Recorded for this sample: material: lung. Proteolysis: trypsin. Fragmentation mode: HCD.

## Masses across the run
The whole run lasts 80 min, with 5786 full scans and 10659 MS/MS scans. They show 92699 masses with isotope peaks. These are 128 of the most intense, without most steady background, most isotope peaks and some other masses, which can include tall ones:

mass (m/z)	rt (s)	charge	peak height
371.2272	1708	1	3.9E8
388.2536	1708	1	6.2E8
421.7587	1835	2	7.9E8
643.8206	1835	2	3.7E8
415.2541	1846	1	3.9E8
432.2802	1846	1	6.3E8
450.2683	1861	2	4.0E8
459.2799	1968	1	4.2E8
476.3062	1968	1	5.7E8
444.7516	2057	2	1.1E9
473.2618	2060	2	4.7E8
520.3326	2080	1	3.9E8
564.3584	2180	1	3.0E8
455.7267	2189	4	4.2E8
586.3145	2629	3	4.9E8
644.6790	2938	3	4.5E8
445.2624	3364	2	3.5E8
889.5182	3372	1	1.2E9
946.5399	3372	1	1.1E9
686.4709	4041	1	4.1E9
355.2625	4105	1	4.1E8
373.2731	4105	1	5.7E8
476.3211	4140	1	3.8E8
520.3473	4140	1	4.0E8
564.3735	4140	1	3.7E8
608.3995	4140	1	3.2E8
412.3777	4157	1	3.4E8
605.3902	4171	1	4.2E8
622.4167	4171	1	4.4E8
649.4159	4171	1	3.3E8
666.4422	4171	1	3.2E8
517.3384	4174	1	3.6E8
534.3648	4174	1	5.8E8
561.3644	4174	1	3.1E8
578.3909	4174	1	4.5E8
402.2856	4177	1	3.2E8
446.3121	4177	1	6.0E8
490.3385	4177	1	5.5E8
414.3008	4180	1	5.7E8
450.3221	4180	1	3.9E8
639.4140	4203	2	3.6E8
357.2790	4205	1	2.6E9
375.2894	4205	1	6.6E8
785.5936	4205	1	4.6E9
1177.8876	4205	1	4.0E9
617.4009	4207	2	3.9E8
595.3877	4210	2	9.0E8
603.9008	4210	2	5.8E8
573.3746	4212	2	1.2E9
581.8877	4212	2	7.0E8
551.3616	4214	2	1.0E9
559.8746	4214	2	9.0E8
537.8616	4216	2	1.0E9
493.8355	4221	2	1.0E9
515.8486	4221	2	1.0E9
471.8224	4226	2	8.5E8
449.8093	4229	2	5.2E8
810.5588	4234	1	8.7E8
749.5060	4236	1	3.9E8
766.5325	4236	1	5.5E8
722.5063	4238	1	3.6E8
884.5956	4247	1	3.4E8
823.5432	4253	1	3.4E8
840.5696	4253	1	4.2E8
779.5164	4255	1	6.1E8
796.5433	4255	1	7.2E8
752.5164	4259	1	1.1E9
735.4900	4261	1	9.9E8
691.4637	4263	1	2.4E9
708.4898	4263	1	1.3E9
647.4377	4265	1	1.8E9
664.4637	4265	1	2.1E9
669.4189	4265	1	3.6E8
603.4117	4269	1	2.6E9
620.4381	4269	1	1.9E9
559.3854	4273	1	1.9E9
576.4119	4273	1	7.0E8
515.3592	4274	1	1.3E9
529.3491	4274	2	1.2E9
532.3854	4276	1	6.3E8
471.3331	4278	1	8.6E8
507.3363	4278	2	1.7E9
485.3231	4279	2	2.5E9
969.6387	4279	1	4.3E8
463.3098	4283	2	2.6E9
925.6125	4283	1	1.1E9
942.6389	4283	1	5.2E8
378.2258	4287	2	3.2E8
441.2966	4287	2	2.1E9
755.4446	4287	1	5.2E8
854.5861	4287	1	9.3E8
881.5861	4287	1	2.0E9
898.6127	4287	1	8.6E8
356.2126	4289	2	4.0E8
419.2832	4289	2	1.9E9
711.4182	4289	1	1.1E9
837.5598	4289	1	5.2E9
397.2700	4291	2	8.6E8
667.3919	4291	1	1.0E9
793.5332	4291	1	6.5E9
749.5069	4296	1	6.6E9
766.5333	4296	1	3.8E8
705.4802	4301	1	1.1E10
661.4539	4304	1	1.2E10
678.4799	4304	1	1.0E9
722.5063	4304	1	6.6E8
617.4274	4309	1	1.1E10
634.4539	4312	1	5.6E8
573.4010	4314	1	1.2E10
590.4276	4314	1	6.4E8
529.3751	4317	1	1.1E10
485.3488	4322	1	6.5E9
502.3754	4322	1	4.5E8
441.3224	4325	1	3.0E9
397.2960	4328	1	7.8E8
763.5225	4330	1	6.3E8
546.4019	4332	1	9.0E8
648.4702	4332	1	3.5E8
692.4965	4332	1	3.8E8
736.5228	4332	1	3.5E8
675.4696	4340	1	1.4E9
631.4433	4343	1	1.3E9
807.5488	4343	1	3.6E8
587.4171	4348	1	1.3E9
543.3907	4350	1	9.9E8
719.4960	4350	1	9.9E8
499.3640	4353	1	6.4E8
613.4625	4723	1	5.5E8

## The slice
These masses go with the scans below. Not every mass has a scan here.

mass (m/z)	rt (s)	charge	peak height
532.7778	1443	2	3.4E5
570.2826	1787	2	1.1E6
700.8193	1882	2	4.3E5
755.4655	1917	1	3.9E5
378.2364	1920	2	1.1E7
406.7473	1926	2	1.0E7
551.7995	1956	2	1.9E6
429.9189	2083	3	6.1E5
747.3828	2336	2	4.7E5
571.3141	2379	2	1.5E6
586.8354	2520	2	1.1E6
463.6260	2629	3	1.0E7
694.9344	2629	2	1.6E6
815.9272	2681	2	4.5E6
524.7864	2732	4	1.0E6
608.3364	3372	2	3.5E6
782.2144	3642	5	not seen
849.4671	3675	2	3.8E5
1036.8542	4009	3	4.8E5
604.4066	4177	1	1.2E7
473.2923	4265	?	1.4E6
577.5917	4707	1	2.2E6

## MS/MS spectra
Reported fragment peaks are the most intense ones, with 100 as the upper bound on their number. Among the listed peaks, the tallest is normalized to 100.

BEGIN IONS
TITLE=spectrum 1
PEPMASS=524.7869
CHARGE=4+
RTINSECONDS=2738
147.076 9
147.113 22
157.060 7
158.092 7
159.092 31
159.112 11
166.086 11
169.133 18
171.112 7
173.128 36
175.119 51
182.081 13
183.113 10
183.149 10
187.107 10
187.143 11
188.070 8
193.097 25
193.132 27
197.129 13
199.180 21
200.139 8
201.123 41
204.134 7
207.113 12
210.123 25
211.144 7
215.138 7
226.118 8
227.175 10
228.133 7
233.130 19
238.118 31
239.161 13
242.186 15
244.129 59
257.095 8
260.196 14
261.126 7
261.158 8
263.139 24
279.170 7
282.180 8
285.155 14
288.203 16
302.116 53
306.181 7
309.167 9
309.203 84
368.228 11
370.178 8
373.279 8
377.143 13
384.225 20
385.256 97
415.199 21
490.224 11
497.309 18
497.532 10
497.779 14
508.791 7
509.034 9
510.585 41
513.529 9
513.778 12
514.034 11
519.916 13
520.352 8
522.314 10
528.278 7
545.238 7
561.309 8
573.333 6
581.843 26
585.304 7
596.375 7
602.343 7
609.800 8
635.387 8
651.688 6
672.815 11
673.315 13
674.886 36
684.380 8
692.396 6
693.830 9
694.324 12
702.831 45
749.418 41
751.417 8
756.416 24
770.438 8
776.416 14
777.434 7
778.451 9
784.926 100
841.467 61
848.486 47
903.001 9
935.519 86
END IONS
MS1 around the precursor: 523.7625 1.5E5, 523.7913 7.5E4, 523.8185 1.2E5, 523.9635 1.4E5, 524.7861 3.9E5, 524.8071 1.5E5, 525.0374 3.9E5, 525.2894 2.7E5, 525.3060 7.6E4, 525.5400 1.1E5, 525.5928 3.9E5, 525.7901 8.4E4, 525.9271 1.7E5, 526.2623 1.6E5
Best match: [Carbamidomethyl]-PM[Oxidation]ILGYWNVRGLTHPIR 90%
Peak annotations: 175.119 = y1; 288.203 = y2; 385.256 = y3; 193.132 = y3²⁺; 522.314 = y4; 581.843 = y10²⁺; 674.886 = y11²⁺; 756.416 = y12²⁺; 784.926 = y13²⁺; 841.467 = y14²⁺; 561.309 = y14³⁺; 302.116 = b2; 415.199 = b3; 585.304 = b5; 158.092 = y1-NH3; 368.228 = y3-NH3; 573.333 = y10-NH3²⁺; 776.416 = y13-NH3²⁺; 238.118 = b2-CH4SO; 159.092 = imm(W)

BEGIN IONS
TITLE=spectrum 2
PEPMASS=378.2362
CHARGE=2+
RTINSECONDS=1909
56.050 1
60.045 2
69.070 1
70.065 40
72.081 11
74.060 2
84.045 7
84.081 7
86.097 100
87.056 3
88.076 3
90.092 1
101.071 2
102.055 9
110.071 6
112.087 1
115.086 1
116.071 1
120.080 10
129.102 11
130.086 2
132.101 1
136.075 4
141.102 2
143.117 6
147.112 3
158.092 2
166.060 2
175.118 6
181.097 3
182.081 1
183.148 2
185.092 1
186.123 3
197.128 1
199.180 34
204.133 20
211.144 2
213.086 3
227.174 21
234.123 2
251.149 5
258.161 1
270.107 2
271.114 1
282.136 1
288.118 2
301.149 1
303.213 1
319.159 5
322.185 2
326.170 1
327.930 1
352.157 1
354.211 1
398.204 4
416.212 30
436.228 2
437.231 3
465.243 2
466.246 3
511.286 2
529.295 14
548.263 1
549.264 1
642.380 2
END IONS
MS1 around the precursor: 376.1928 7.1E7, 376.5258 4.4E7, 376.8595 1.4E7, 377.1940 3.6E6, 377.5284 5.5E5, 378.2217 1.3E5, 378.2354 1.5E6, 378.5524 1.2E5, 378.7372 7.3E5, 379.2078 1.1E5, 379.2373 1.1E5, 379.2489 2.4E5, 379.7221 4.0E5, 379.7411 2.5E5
Best match: LLIPDGK 99%
Peak annotations: 147.112 = y1; 204.133 = y2; 319.159 = y3; 416.212 = y4; 529.295 = y5; 642.380 = y6; 227.174 = b2; 129.102 = y1-H2O; 130.086 = y1-NH3; 186.123 = y2-H2O; 301.149 = y3-H2O; 398.204 = y4-H2O; 511.286 = y5-H2O; 199.180 = a2; 183.148 = int IP-CO; 185.092 = int PD-CO; 211.144 = int IP; 213.086 = int PD; 270.107 = int PDG; 326.170 = int IPD; 70.065 = imm(P); 84.081 = imm(K-NH3); 86.097 = imm(L/I)

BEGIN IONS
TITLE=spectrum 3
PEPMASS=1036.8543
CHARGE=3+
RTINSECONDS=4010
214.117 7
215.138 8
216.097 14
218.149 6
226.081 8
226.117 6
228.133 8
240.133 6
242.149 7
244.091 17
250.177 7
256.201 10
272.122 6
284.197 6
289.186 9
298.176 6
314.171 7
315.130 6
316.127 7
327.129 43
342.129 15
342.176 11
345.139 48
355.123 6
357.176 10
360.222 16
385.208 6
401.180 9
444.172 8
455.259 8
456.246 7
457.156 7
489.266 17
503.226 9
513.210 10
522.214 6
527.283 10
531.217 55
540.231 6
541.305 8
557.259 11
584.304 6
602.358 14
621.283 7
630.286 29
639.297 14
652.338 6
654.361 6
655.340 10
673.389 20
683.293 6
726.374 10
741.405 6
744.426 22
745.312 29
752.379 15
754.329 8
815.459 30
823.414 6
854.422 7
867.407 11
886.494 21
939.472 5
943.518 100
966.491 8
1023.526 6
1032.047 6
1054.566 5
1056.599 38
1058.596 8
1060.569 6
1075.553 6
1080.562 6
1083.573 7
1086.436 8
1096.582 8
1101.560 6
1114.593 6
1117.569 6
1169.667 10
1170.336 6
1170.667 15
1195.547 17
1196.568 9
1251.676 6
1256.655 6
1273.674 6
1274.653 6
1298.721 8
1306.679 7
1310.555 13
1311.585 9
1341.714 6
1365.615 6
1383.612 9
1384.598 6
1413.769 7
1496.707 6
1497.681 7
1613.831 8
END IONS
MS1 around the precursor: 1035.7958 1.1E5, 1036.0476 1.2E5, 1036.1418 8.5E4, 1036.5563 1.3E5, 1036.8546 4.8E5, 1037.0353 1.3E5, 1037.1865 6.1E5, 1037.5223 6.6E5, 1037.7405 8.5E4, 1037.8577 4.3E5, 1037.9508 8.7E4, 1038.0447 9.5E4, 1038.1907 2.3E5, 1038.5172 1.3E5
Best match: [Carbamidomethyl]-GTEWVDPEDPTVIAENELLGAAAAIEAAAK 75%
Peak annotations: 218.149 = y2; 289.186 = y3; 360.222 = y4; 489.266 = y5; 673.389 = y7; 744.426 = y8; 815.459 = y9; 886.494 = y10; 943.518 = y11; 1056.599 = y12; 1298.721 = y14; 216.097 = b2; 345.139 = b3; 531.217 = b4; 630.286 = b5; 745.312 = b6; 1086.436 = b9; 1383.612 = b12; 1060.569 = y22-H2O²⁺; 327.129 = b3-H2O; 513.210 = b4-H2O; 503.226 = a4; 214.117 = int AAA; 226.081 = int EN-H2O; 242.149 = int LGA; 244.091 = int EN; 272.122 = int EAA; 284.197 = int VIA; 298.176 = int PTV; 314.171 = int IAE; 315.130 = int AEN; 316.127 = int EW; 342.129 = int DPE; 357.176 = int NEL; 385.208 = int AAIE; 401.180 = int WVD; 444.172 = int AENE; 457.156 = int DPED; 540.231 = int PEDPT; 639.297 = int PEDPTV

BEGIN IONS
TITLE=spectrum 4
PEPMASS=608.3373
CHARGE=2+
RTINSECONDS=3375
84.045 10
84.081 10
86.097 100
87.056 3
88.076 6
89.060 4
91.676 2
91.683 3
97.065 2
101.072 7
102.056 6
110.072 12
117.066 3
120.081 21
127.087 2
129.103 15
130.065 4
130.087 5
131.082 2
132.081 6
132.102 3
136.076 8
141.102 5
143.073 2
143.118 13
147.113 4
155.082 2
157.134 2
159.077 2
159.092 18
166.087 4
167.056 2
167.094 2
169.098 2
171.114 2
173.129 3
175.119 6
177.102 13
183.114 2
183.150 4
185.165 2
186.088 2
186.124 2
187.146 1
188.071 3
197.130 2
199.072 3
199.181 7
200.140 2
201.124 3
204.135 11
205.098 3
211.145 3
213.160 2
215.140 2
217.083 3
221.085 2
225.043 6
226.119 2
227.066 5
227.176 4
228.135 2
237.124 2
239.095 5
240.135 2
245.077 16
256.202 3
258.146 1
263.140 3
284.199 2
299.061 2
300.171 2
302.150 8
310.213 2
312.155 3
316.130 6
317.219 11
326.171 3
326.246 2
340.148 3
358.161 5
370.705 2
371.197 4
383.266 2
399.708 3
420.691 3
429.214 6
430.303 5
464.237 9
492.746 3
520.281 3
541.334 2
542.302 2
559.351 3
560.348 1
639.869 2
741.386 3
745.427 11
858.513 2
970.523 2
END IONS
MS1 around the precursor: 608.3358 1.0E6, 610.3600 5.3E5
Best match: not identified

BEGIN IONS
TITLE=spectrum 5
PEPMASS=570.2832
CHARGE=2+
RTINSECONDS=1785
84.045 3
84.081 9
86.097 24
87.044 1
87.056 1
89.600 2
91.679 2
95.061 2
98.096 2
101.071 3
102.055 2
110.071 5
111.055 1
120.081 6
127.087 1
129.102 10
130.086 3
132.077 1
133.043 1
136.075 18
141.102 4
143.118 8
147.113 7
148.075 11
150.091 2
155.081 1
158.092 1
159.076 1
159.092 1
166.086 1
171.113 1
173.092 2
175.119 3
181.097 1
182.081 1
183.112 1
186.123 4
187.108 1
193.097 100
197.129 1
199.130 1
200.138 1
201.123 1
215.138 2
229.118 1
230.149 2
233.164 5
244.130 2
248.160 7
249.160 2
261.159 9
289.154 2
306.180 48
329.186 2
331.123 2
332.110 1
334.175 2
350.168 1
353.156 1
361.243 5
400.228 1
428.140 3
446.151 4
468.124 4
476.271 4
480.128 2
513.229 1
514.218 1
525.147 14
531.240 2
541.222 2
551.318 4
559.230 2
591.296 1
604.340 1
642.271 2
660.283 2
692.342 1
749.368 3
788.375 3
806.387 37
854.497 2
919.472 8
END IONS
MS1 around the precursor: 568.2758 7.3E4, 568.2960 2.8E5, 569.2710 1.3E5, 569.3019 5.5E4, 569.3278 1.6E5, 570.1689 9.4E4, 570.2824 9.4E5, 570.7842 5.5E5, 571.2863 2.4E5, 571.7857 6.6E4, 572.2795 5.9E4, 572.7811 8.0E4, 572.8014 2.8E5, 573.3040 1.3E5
Best match: unidentified

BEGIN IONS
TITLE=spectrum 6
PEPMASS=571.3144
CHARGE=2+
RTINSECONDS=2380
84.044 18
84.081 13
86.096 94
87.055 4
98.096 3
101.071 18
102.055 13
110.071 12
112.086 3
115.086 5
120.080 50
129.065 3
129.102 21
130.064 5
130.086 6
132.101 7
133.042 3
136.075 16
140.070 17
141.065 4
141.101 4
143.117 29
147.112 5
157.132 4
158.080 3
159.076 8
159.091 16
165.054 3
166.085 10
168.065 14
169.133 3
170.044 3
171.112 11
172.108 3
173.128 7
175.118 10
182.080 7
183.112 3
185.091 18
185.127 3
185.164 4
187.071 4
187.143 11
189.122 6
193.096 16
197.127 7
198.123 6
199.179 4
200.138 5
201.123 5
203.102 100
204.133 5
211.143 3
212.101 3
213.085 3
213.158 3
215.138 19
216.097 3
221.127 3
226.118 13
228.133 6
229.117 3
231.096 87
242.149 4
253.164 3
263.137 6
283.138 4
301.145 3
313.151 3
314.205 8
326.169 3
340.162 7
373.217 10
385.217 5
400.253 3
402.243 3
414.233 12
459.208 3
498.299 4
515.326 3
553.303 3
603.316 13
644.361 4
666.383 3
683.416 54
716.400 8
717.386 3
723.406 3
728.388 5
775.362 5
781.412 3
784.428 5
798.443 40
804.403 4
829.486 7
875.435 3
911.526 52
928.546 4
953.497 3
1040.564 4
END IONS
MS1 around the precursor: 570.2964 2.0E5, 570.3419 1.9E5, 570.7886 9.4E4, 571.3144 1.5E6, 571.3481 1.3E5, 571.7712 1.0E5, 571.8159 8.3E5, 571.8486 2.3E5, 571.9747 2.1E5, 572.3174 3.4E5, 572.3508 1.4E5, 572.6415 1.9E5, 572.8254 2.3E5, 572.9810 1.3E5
Best match: TELDLRPQGL 99%
Peak annotations: 132.101 = y1; 189.122 = y2; 414.233 = y4; 683.416 = y6; 798.443 = y7; 911.526 = y8; 1040.564 = y9; 231.096 = b2; 459.208 = b4; 728.388 = b6; 953.497 = b8; 171.112 = y2-H2O; 553.303 = y5-NH3; 666.383 = y6-NH3; 781.412 = y7-NH3; 213.085 = b2-H2O; 326.169 = b3-H2O; 203.102 = a2; 198.123 = int PQ-CO; 201.123 = int LD-CO; 226.118 = int PQ; 229.117 = int LD; 283.138 = int PQG; 385.217 = int DLR; 498.299 = int LDLR; 84.044 = imm(E-H2O); 86.096 = imm(L/I); 101.071 = imm(Q); 102.055 = imm(E); 112.086 = imm(R-NH3)

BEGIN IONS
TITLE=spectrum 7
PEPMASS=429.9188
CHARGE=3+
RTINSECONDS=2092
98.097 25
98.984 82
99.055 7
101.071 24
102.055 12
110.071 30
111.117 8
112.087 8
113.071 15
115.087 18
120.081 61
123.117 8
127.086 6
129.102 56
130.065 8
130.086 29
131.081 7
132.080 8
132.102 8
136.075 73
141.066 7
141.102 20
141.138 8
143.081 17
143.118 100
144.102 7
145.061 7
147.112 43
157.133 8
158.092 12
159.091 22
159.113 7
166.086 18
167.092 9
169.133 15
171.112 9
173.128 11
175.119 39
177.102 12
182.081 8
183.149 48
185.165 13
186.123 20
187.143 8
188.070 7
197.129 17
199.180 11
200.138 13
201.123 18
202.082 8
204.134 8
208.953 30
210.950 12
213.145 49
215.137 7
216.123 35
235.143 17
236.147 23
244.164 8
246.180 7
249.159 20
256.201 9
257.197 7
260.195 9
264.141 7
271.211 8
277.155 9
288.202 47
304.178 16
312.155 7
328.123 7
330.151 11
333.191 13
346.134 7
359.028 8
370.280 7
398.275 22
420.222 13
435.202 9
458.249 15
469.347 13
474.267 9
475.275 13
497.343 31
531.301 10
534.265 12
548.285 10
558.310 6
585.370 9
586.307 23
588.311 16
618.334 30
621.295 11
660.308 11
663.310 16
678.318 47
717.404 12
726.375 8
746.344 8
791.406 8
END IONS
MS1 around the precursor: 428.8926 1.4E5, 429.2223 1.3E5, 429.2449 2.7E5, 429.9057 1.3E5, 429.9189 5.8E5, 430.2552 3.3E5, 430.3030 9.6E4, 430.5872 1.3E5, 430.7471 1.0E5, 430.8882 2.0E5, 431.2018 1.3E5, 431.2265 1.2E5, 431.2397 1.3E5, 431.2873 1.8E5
Best match: [Carbamidomethyl]-KIVVLGSNSWK 85%
Peak annotations: 147.112 = y1; 333.191 = y2; 420.222 = y3; 534.265 = y4; 621.295 = y5; 678.318 = y6; 791.406 = y7; 186.123 = b1; 398.275 = b3; 497.343 = b4; 129.102 = y1-H2O; 130.086 = y1-NH3; 660.308 = y6-H2O; 141.102 = b2-H2O²⁺; 271.211 = a2; 370.280 = a3; 469.347 = a4; 159.091 = imm(W)

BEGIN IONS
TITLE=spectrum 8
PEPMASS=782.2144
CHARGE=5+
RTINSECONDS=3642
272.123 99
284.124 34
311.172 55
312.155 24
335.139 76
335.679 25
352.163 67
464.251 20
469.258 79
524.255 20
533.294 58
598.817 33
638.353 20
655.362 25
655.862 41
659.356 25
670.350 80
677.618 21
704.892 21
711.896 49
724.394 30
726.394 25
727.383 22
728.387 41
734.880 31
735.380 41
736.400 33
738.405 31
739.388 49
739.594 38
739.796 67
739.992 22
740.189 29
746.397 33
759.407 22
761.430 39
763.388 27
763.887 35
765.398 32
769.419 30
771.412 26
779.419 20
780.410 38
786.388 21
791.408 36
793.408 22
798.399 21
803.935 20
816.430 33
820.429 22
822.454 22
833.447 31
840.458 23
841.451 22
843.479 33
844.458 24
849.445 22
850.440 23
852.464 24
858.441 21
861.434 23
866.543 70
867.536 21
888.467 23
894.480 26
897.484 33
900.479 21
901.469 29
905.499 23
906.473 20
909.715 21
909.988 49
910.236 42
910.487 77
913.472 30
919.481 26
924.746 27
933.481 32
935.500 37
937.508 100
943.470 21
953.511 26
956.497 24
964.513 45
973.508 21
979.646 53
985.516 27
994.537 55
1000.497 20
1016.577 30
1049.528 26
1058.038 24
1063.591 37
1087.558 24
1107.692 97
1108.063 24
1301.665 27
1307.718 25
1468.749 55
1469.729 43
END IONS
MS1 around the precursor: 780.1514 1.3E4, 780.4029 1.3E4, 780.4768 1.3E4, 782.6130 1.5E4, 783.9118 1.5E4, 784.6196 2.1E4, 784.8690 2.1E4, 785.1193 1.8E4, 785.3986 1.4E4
Best match: [Carbamidomethyl]-VDPVNFKLLSHC[Carbamidomethyl]LLVTLASHHPADFTPAVHASLDK 35%
Peak annotations: 533.294 = y5; 670.350 = y6; 335.679 = y6²⁺; 769.419 = y7; 840.458 = y8; 937.508 = y9; 469.258 = y9²⁺; 1468.749 = y14; 734.880 = y14²⁺; 1058.038 = y20²⁺; 272.123 = b2; 1307.718 = b11; 822.454 = y8-H2O; 1049.528 = y20-NH3²⁺; 953.511 = b8-NH3; 888.467 = b15-NH3²⁺; 284.124 = int PAD; 311.172 = int PVN; 312.155 = int DPV; 735.380 = y14²⁺ isotope

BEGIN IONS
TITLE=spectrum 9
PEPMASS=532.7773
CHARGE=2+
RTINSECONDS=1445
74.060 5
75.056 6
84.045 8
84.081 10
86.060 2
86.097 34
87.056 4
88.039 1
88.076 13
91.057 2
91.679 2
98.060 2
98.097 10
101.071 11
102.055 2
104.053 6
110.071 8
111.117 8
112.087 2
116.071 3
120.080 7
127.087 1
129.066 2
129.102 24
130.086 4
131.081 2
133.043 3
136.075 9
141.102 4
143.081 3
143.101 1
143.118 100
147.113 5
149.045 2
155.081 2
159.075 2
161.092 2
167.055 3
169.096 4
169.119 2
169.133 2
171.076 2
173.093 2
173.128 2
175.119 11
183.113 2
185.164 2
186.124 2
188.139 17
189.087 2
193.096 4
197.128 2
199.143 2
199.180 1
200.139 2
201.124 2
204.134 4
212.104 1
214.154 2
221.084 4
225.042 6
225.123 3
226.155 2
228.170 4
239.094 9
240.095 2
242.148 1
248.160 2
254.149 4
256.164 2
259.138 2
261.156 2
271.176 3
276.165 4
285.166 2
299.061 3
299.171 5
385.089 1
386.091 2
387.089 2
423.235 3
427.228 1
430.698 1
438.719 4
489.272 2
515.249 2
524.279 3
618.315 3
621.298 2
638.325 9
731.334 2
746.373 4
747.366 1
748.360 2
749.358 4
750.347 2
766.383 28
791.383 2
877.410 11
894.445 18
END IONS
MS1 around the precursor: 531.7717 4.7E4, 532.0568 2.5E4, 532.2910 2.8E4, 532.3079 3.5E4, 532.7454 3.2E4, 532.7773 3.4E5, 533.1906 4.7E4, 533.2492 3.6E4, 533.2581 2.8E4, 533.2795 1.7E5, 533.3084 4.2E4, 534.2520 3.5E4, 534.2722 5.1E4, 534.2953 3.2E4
Best match: [Carbamidomethyl]-IQQNTFTR 90%
Peak annotations: 175.119 = y1; 276.165 = y2; 423.235 = y3; 524.279 = y4; 638.325 = y5; 766.383 = y6; 894.445 = y7; 299.171 = b2; 427.228 = b3; 259.138 = y2-NH3; 621.298 = y5-NH3; 749.358 = y6-NH3; 877.410 = y7-NH3; 438.719 = y7-H2O²⁺; 143.118 = a1; 271.176 = a2; 74.060 = imm(T); 84.045 = imm(Q-NH3); 86.097 = imm(L/I); 87.056 = imm(N); 101.071 = imm(Q); 112.087 = imm(R-NH3); 120.080 = imm(F)

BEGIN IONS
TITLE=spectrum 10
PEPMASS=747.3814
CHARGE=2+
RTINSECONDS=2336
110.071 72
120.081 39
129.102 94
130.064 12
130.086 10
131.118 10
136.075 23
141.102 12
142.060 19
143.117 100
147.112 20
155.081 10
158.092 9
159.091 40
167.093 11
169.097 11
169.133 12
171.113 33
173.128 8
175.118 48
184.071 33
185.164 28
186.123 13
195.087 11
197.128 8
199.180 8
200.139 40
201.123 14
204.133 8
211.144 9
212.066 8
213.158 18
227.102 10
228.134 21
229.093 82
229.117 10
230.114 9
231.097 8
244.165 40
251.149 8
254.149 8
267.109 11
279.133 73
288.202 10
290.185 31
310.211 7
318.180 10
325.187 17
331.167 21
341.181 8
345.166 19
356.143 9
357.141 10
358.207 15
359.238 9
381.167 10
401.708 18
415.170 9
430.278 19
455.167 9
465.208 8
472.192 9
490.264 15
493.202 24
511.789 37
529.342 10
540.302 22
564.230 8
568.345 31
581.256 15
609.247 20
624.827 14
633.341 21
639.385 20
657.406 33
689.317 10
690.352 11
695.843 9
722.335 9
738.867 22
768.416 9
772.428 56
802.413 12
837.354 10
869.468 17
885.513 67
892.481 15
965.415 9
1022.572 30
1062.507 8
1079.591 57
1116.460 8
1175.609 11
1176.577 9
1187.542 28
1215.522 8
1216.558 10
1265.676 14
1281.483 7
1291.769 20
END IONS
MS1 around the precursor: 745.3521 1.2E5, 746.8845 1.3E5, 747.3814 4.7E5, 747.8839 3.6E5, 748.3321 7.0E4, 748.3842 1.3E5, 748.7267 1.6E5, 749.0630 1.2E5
Best match: [Carbamidomethyl]-GNWGHLDQVAALR 80%
Peak annotations: 175.118 = y1; 288.202 = y2; 359.238 = y3; 430.278 = y4; 529.342 = y5; 657.406 = y6; 772.428 = y7; 885.513 = y8; 1022.572 = y9; 511.789 = y9²⁺; 1079.591 = y10; 540.302 = y10²⁺; 1265.676 = y11; 633.341 = y11²⁺; 690.352 = y12²⁺; 229.093 = b2; 415.170 = b3; 472.192 = b4; 609.247 = b5; 722.335 = b6; 837.354 = b7; 965.415 = b8; 158.092 = y1-NH3; 624.827 = y11-NH3²⁺; 212.066 = b2-NH3; 455.167 = b4-NH3; 581.256 = a5; 738.867 = parent-NH3²⁺; 381.167 = int WGH; 110.071 = imm(H); 159.091 = imm(W)

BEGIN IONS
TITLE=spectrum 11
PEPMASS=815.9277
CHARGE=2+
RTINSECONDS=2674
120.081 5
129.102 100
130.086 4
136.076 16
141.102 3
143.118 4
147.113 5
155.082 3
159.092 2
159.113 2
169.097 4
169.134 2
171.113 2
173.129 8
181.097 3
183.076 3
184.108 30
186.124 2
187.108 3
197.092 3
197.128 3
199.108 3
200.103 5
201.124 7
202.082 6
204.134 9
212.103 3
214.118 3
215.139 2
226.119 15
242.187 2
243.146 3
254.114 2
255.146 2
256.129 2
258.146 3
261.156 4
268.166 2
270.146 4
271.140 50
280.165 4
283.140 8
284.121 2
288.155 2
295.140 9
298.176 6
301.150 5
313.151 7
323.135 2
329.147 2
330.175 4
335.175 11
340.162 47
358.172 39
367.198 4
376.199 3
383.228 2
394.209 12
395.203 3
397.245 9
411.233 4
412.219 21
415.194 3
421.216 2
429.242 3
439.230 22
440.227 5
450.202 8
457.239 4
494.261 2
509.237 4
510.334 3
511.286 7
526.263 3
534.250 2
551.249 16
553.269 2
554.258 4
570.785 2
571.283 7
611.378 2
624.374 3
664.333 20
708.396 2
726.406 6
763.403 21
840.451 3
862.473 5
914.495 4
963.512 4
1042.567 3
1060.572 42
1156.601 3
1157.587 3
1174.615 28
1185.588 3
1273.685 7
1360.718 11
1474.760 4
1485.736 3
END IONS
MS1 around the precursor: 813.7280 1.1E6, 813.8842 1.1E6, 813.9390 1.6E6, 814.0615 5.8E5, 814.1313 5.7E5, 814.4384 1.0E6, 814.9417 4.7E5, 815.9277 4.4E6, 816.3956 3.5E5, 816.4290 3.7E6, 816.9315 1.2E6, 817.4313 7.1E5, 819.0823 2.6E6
Best match: [Carbamidomethyl]-VNSVNPTVVLTDMGK 85%
Peak annotations: 147.113 = y1; 204.134 = y2; 335.175 = y3; 450.202 = y4; 551.249 = y5; 664.333 = y6; 763.403 = y7; 862.473 = y8; 963.512 = y9; 1060.572 = y10; 1174.615 = y11; 1273.685 = y12; 1360.718 = y13; 1474.760 = y14; 271.140 = b2; 358.172 = b3; 457.239 = b4; 571.283 = b5; 130.086 = y1-NH3; 186.124 = y2-H2O; 187.108 = y2-NH3; 1042.567 = y10-H2O; 1156.601 = y11-H2O; 1157.587 = y11-NH3; 254.114 = b2-NH3; 340.162 = b3-H2O; 439.230 = b4-H2O; 553.269 = b5-H2O; 554.258 = b5-NH3; 129.102 = a1; 243.146 = a2; 330.175 = a3; 171.113 = int PT-CO; 173.129 = int TV-CO; 181.097 = int PT-H2O; 184.108 = int NP-CO; 197.128 = int LT-H2O; 199.108 = int PT; 201.124 = int TV; 202.082 = int NS; 212.103 = int NP; 214.118 = int VN; 215.139 = int LT; 280.165 = int PTV-H2O; 283.140 = int NSV-H2O; 295.140 = int NPT-H2O; 298.176 = int PTV; 301.150 = int NSV; 313.151 = int NPT; 397.245 = int PTVV; 412.219 = int VNPT; 415.194 = int NSVN; 611.378 = int PTVVLT

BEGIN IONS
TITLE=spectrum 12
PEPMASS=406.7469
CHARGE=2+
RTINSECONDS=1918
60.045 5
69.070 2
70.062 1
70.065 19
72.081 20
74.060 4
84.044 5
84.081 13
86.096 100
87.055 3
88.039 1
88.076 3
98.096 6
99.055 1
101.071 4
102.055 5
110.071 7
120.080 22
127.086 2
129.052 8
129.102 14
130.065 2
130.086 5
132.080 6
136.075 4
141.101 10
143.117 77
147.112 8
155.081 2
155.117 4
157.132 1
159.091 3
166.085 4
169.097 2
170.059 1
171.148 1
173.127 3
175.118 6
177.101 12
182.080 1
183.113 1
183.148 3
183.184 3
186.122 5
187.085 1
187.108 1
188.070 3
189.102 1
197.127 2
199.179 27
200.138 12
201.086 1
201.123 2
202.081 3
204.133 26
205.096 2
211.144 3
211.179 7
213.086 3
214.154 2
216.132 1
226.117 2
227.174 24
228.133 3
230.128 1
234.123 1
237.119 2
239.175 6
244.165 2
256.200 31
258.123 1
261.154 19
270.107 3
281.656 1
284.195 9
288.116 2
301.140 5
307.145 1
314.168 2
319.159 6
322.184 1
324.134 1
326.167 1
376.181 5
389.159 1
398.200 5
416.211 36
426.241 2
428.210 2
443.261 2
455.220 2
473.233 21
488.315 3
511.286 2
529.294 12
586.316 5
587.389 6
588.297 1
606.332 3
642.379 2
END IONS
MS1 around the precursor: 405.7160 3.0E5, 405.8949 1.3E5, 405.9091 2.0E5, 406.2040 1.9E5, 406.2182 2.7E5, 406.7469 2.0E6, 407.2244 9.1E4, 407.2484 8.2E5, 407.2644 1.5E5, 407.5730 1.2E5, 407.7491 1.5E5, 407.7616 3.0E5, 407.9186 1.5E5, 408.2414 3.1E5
Against scan 2, this peptide measures about 57.02 Da heavier. The peaks in common include scan 2's y1, y2, y3, y4, y5 and y6. Shifted by that mass: scan 2's b2 to 284.195.
Best match: [Carbamidomethyl]-LLIPDGK 75%
Peak annotations: 147.112 = y1; 204.133 = y2; 319.159 = y3; 416.211 = y4; 529.294 = y5; 642.379 = y6; 284.195 = b2; 129.102 = y1-H2O; 130.086 = y1-NH3; 186.122 = y2-H2O; 187.108 = y2-NH3; 398.200 = y4-H2O; 511.286 = y5-H2O; 143.117 = a1; 256.200 = a2; 183.148 = int IP-CO; 199.179 = int LI-CO; 211.144 = int IP; 213.086 = int PD; 227.174 = int LI; 270.107 = int PDG; 326.167 = int IPD; 70.065 = imm(P); 84.081 = imm(K-NH3); 86.096 = imm(L/I); 88.039 = imm(D)

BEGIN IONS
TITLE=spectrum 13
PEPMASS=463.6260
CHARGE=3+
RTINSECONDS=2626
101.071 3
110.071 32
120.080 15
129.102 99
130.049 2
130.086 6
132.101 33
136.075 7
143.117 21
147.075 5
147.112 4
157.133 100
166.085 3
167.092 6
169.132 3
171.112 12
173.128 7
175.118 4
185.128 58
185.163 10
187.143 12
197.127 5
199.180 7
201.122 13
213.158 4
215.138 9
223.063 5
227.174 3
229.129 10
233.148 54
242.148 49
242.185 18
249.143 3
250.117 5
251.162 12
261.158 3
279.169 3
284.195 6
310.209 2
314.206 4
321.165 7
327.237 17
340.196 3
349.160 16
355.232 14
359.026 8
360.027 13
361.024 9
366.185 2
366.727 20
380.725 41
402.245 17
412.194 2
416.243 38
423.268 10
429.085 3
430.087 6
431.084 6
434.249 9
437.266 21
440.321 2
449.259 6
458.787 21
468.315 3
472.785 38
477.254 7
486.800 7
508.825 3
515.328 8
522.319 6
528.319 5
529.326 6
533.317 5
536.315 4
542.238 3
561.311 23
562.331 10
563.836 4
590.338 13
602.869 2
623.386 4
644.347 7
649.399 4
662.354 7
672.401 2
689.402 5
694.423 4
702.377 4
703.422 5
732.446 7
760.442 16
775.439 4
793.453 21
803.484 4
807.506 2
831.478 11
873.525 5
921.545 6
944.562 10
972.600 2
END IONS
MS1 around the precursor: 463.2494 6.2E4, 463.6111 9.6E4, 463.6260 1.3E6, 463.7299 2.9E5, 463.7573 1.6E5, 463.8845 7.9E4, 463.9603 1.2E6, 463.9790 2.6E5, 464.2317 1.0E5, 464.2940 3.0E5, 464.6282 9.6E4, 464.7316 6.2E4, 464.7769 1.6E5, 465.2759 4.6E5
Best match: LAGLLKPGGHLVTL 99%
Peak annotations: 132.101 = y1; 233.148 = y2; 793.453 = y8; 921.545 = y9; 602.869 = y12²⁺; 185.128 = b2; 242.148 = b3; 355.232 = b4; 468.315 = b5; 807.506 = b9; 944.562 = b10; 472.785 = b10²⁺; 529.326 = b11²⁺; 215.138 = y2-H2O; 314.206 = y3-H2O; 775.439 = y8-H2O; 157.133 = a2; 327.237 = a4; 440.321 = a5; 284.195 = int GLL; 340.196 = int KPGG; 349.160 = int PGGH; 561.311 = int PGGHLV; 110.071 = imm(H)

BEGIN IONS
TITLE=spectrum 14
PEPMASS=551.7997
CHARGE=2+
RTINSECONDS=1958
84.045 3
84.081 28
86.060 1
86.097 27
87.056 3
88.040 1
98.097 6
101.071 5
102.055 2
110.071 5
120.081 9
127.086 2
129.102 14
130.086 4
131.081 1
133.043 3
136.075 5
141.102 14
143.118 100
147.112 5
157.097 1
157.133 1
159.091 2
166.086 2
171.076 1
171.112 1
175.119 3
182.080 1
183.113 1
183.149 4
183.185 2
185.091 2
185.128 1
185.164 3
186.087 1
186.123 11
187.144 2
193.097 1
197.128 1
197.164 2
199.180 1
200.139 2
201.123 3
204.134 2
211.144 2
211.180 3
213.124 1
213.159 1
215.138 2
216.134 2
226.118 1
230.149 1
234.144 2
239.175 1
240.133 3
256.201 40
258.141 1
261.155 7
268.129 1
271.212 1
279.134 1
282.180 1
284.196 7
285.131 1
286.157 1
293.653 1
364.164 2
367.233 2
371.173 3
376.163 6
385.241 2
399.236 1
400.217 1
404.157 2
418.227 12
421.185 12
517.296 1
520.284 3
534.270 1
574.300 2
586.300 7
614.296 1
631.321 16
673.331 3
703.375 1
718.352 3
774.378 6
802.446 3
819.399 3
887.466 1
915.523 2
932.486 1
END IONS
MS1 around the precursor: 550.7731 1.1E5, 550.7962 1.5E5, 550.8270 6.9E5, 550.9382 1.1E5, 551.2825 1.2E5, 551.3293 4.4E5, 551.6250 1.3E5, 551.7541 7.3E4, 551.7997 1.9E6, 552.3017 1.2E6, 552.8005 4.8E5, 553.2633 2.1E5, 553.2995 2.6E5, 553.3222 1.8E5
Best match: [Carbamidomethyl]-LLTSPMEVR 75%
Peak annotations: 175.119 = y1; 534.270 = y4; 631.321 = y5; 718.352 = y6; 819.399 = y7; 932.486 = y8; 171.112 = b1; 284.196 = b2; 385.241 = b3; 614.296 = y5-NH3; 367.233 = b3-H2O; 143.118 = a1; 256.201 = a2; 157.097 = int SP-CO; 185.091 = int SP; 187.144 = int LT-CO; 197.128 = int LT-H2O; 215.138 = int LT; 84.045 = imm(E-H2O); 86.097 = imm(L/I); 102.055 = imm(E)

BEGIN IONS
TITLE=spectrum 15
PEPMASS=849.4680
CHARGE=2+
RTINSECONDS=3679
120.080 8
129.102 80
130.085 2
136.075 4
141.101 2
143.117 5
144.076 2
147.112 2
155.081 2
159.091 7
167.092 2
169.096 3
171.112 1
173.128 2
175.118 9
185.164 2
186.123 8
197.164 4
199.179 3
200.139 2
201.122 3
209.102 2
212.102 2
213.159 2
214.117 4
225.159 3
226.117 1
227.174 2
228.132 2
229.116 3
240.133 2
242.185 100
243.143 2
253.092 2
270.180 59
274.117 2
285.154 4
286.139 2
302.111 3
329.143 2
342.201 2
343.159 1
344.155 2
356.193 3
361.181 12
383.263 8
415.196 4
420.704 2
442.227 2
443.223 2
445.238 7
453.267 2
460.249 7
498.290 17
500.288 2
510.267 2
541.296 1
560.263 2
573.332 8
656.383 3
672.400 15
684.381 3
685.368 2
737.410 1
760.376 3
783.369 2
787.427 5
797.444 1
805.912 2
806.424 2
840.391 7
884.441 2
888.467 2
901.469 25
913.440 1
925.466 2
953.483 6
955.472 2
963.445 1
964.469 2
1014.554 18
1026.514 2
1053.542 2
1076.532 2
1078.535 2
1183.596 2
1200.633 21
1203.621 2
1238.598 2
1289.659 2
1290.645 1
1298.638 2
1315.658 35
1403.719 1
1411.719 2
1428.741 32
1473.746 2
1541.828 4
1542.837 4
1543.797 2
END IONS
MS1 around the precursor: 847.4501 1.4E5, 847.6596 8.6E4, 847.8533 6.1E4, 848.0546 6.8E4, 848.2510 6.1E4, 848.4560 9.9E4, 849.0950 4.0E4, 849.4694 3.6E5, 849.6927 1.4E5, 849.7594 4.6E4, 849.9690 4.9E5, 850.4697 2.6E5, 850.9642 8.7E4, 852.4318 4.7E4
Best match: [Carbamidomethyl]-VLIDWINDVLVGER 85%
Peak annotations: 175.118 = y1; 361.181 = y3; 460.249 = y4; 573.332 = y5; 672.400 = y6; 787.427 = y7; 901.469 = y8; 1014.554 = y9; 1200.633 = y10; 1315.658 = y11; 1428.741 = y12; 1541.828 = y13; 270.180 = b2; 383.263 = b3; 498.290 = b4; 1026.514 = b8; 344.155 = y3-NH3; 443.223 = y4-NH3; 884.441 = y8-NH3; 1183.596 = y10-NH3; 1298.638 = y11-NH3; 1411.719 = y12-NH3; 129.102 = a1; 242.185 = a2; 185.164 = int VL-CO; 199.179 = int LI-CO; 200.139 = int IN-CO; 201.122 = int ID-CO; 213.159 = int VL; 227.174 = int LI; 228.132 = int IN; 229.116 = int ID; 274.117 = int DW-CO; 286.139 = int VGE; 302.111 = int DW; 329.143 = int NDV; 342.201 = int LID; 343.159 = int IND; 415.196 = int IDW; 442.227 = int INDV; 159.091 = imm(W); 1542.837 = y13 isotope

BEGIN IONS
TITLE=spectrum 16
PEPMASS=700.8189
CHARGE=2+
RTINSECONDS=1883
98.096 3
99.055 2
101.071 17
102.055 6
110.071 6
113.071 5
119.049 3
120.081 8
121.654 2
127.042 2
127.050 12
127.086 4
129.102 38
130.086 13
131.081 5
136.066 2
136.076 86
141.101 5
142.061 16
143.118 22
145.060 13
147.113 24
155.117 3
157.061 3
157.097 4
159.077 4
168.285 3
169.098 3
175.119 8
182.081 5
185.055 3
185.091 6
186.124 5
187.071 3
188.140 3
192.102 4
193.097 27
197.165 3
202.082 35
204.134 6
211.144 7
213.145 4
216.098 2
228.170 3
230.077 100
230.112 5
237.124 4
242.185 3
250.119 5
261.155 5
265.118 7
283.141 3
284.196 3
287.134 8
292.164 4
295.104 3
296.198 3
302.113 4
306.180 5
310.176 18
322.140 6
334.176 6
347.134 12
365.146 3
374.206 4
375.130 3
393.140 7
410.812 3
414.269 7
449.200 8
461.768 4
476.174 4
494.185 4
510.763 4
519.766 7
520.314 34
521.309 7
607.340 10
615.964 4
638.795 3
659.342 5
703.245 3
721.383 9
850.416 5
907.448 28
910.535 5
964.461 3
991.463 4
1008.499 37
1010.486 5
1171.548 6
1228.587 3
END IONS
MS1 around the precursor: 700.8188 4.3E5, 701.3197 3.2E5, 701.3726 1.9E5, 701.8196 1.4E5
Best match: [Carbamidomethyl]-DGYTGENSPLYK 85%
Peak annotations: 147.113 = y1; 310.176 = y2; 520.314 = y4; 607.340 = y5; 721.383 = y6; 850.416 = y7; 907.448 = y8; 1008.499 = y9; 1171.548 = y10; 1228.587 = y11; 230.077 = b2; 393.140 = b3; 494.185 = b4; 129.102 = y1-H2O; 130.086 = y1-NH3; 292.164 = y2-H2O; 991.463 = y9-NH3; 375.130 = b3-H2O; 476.174 = b4-H2O; 145.060 = a1; 202.082 = a2; 365.146 = a3; 131.081 = int TG-CO; 157.097 = int SP-CO; 159.077 = int TG; 185.091 = int SP; 187.071 = int GE; 211.144 = int PL; 237.124 = int YT-CO; 265.118 = int YT; 322.140 = int GYT; 374.206 = int PLY; 102.055 = imm(E); 136.076 = imm(Y)

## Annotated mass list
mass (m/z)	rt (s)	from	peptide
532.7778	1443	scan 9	[Carbamidomethyl]-IQQNTFTR
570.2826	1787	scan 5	unknown
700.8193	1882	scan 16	[Carbamidomethyl]-DGYTGENSPLYK
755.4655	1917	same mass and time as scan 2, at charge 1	LLIPDGK
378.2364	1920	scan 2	LLIPDGK
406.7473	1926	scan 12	[Carbamidomethyl]-LLIPDGK (uncertain)
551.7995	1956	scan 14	[Carbamidomethyl]-LLTSPMEVR (uncertain)
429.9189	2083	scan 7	[Carbamidomethyl]-KIVVLGSNSWK
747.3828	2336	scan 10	[Carbamidomethyl]-GNWGHLDQVAALR (uncertain)
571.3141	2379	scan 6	TELDLRPQGL
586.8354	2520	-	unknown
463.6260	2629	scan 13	LAGLLKPGGHLVTL
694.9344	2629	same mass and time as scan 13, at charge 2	LAGLLKPGGHLVTL
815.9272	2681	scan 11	[Carbamidomethyl]-VNSVNPTVVLTDMGK
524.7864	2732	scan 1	[Carbamidomethyl]-PM[Oxidation]ILGYWNVRGLTHPIR
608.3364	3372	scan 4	unknown
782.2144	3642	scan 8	[Carbamidomethyl]-VDPVNFKLLSHC[Carbamidomethyl]LLVTLASHHPADFTPAVHASLDK (only a guess)
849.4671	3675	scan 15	[Carbamidomethyl]-VLIDWINDVLVGER
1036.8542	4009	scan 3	[Carbamidomethyl]-GTEWVDPEDPTVIAENELLGAAAAIEAAAK (uncertain)
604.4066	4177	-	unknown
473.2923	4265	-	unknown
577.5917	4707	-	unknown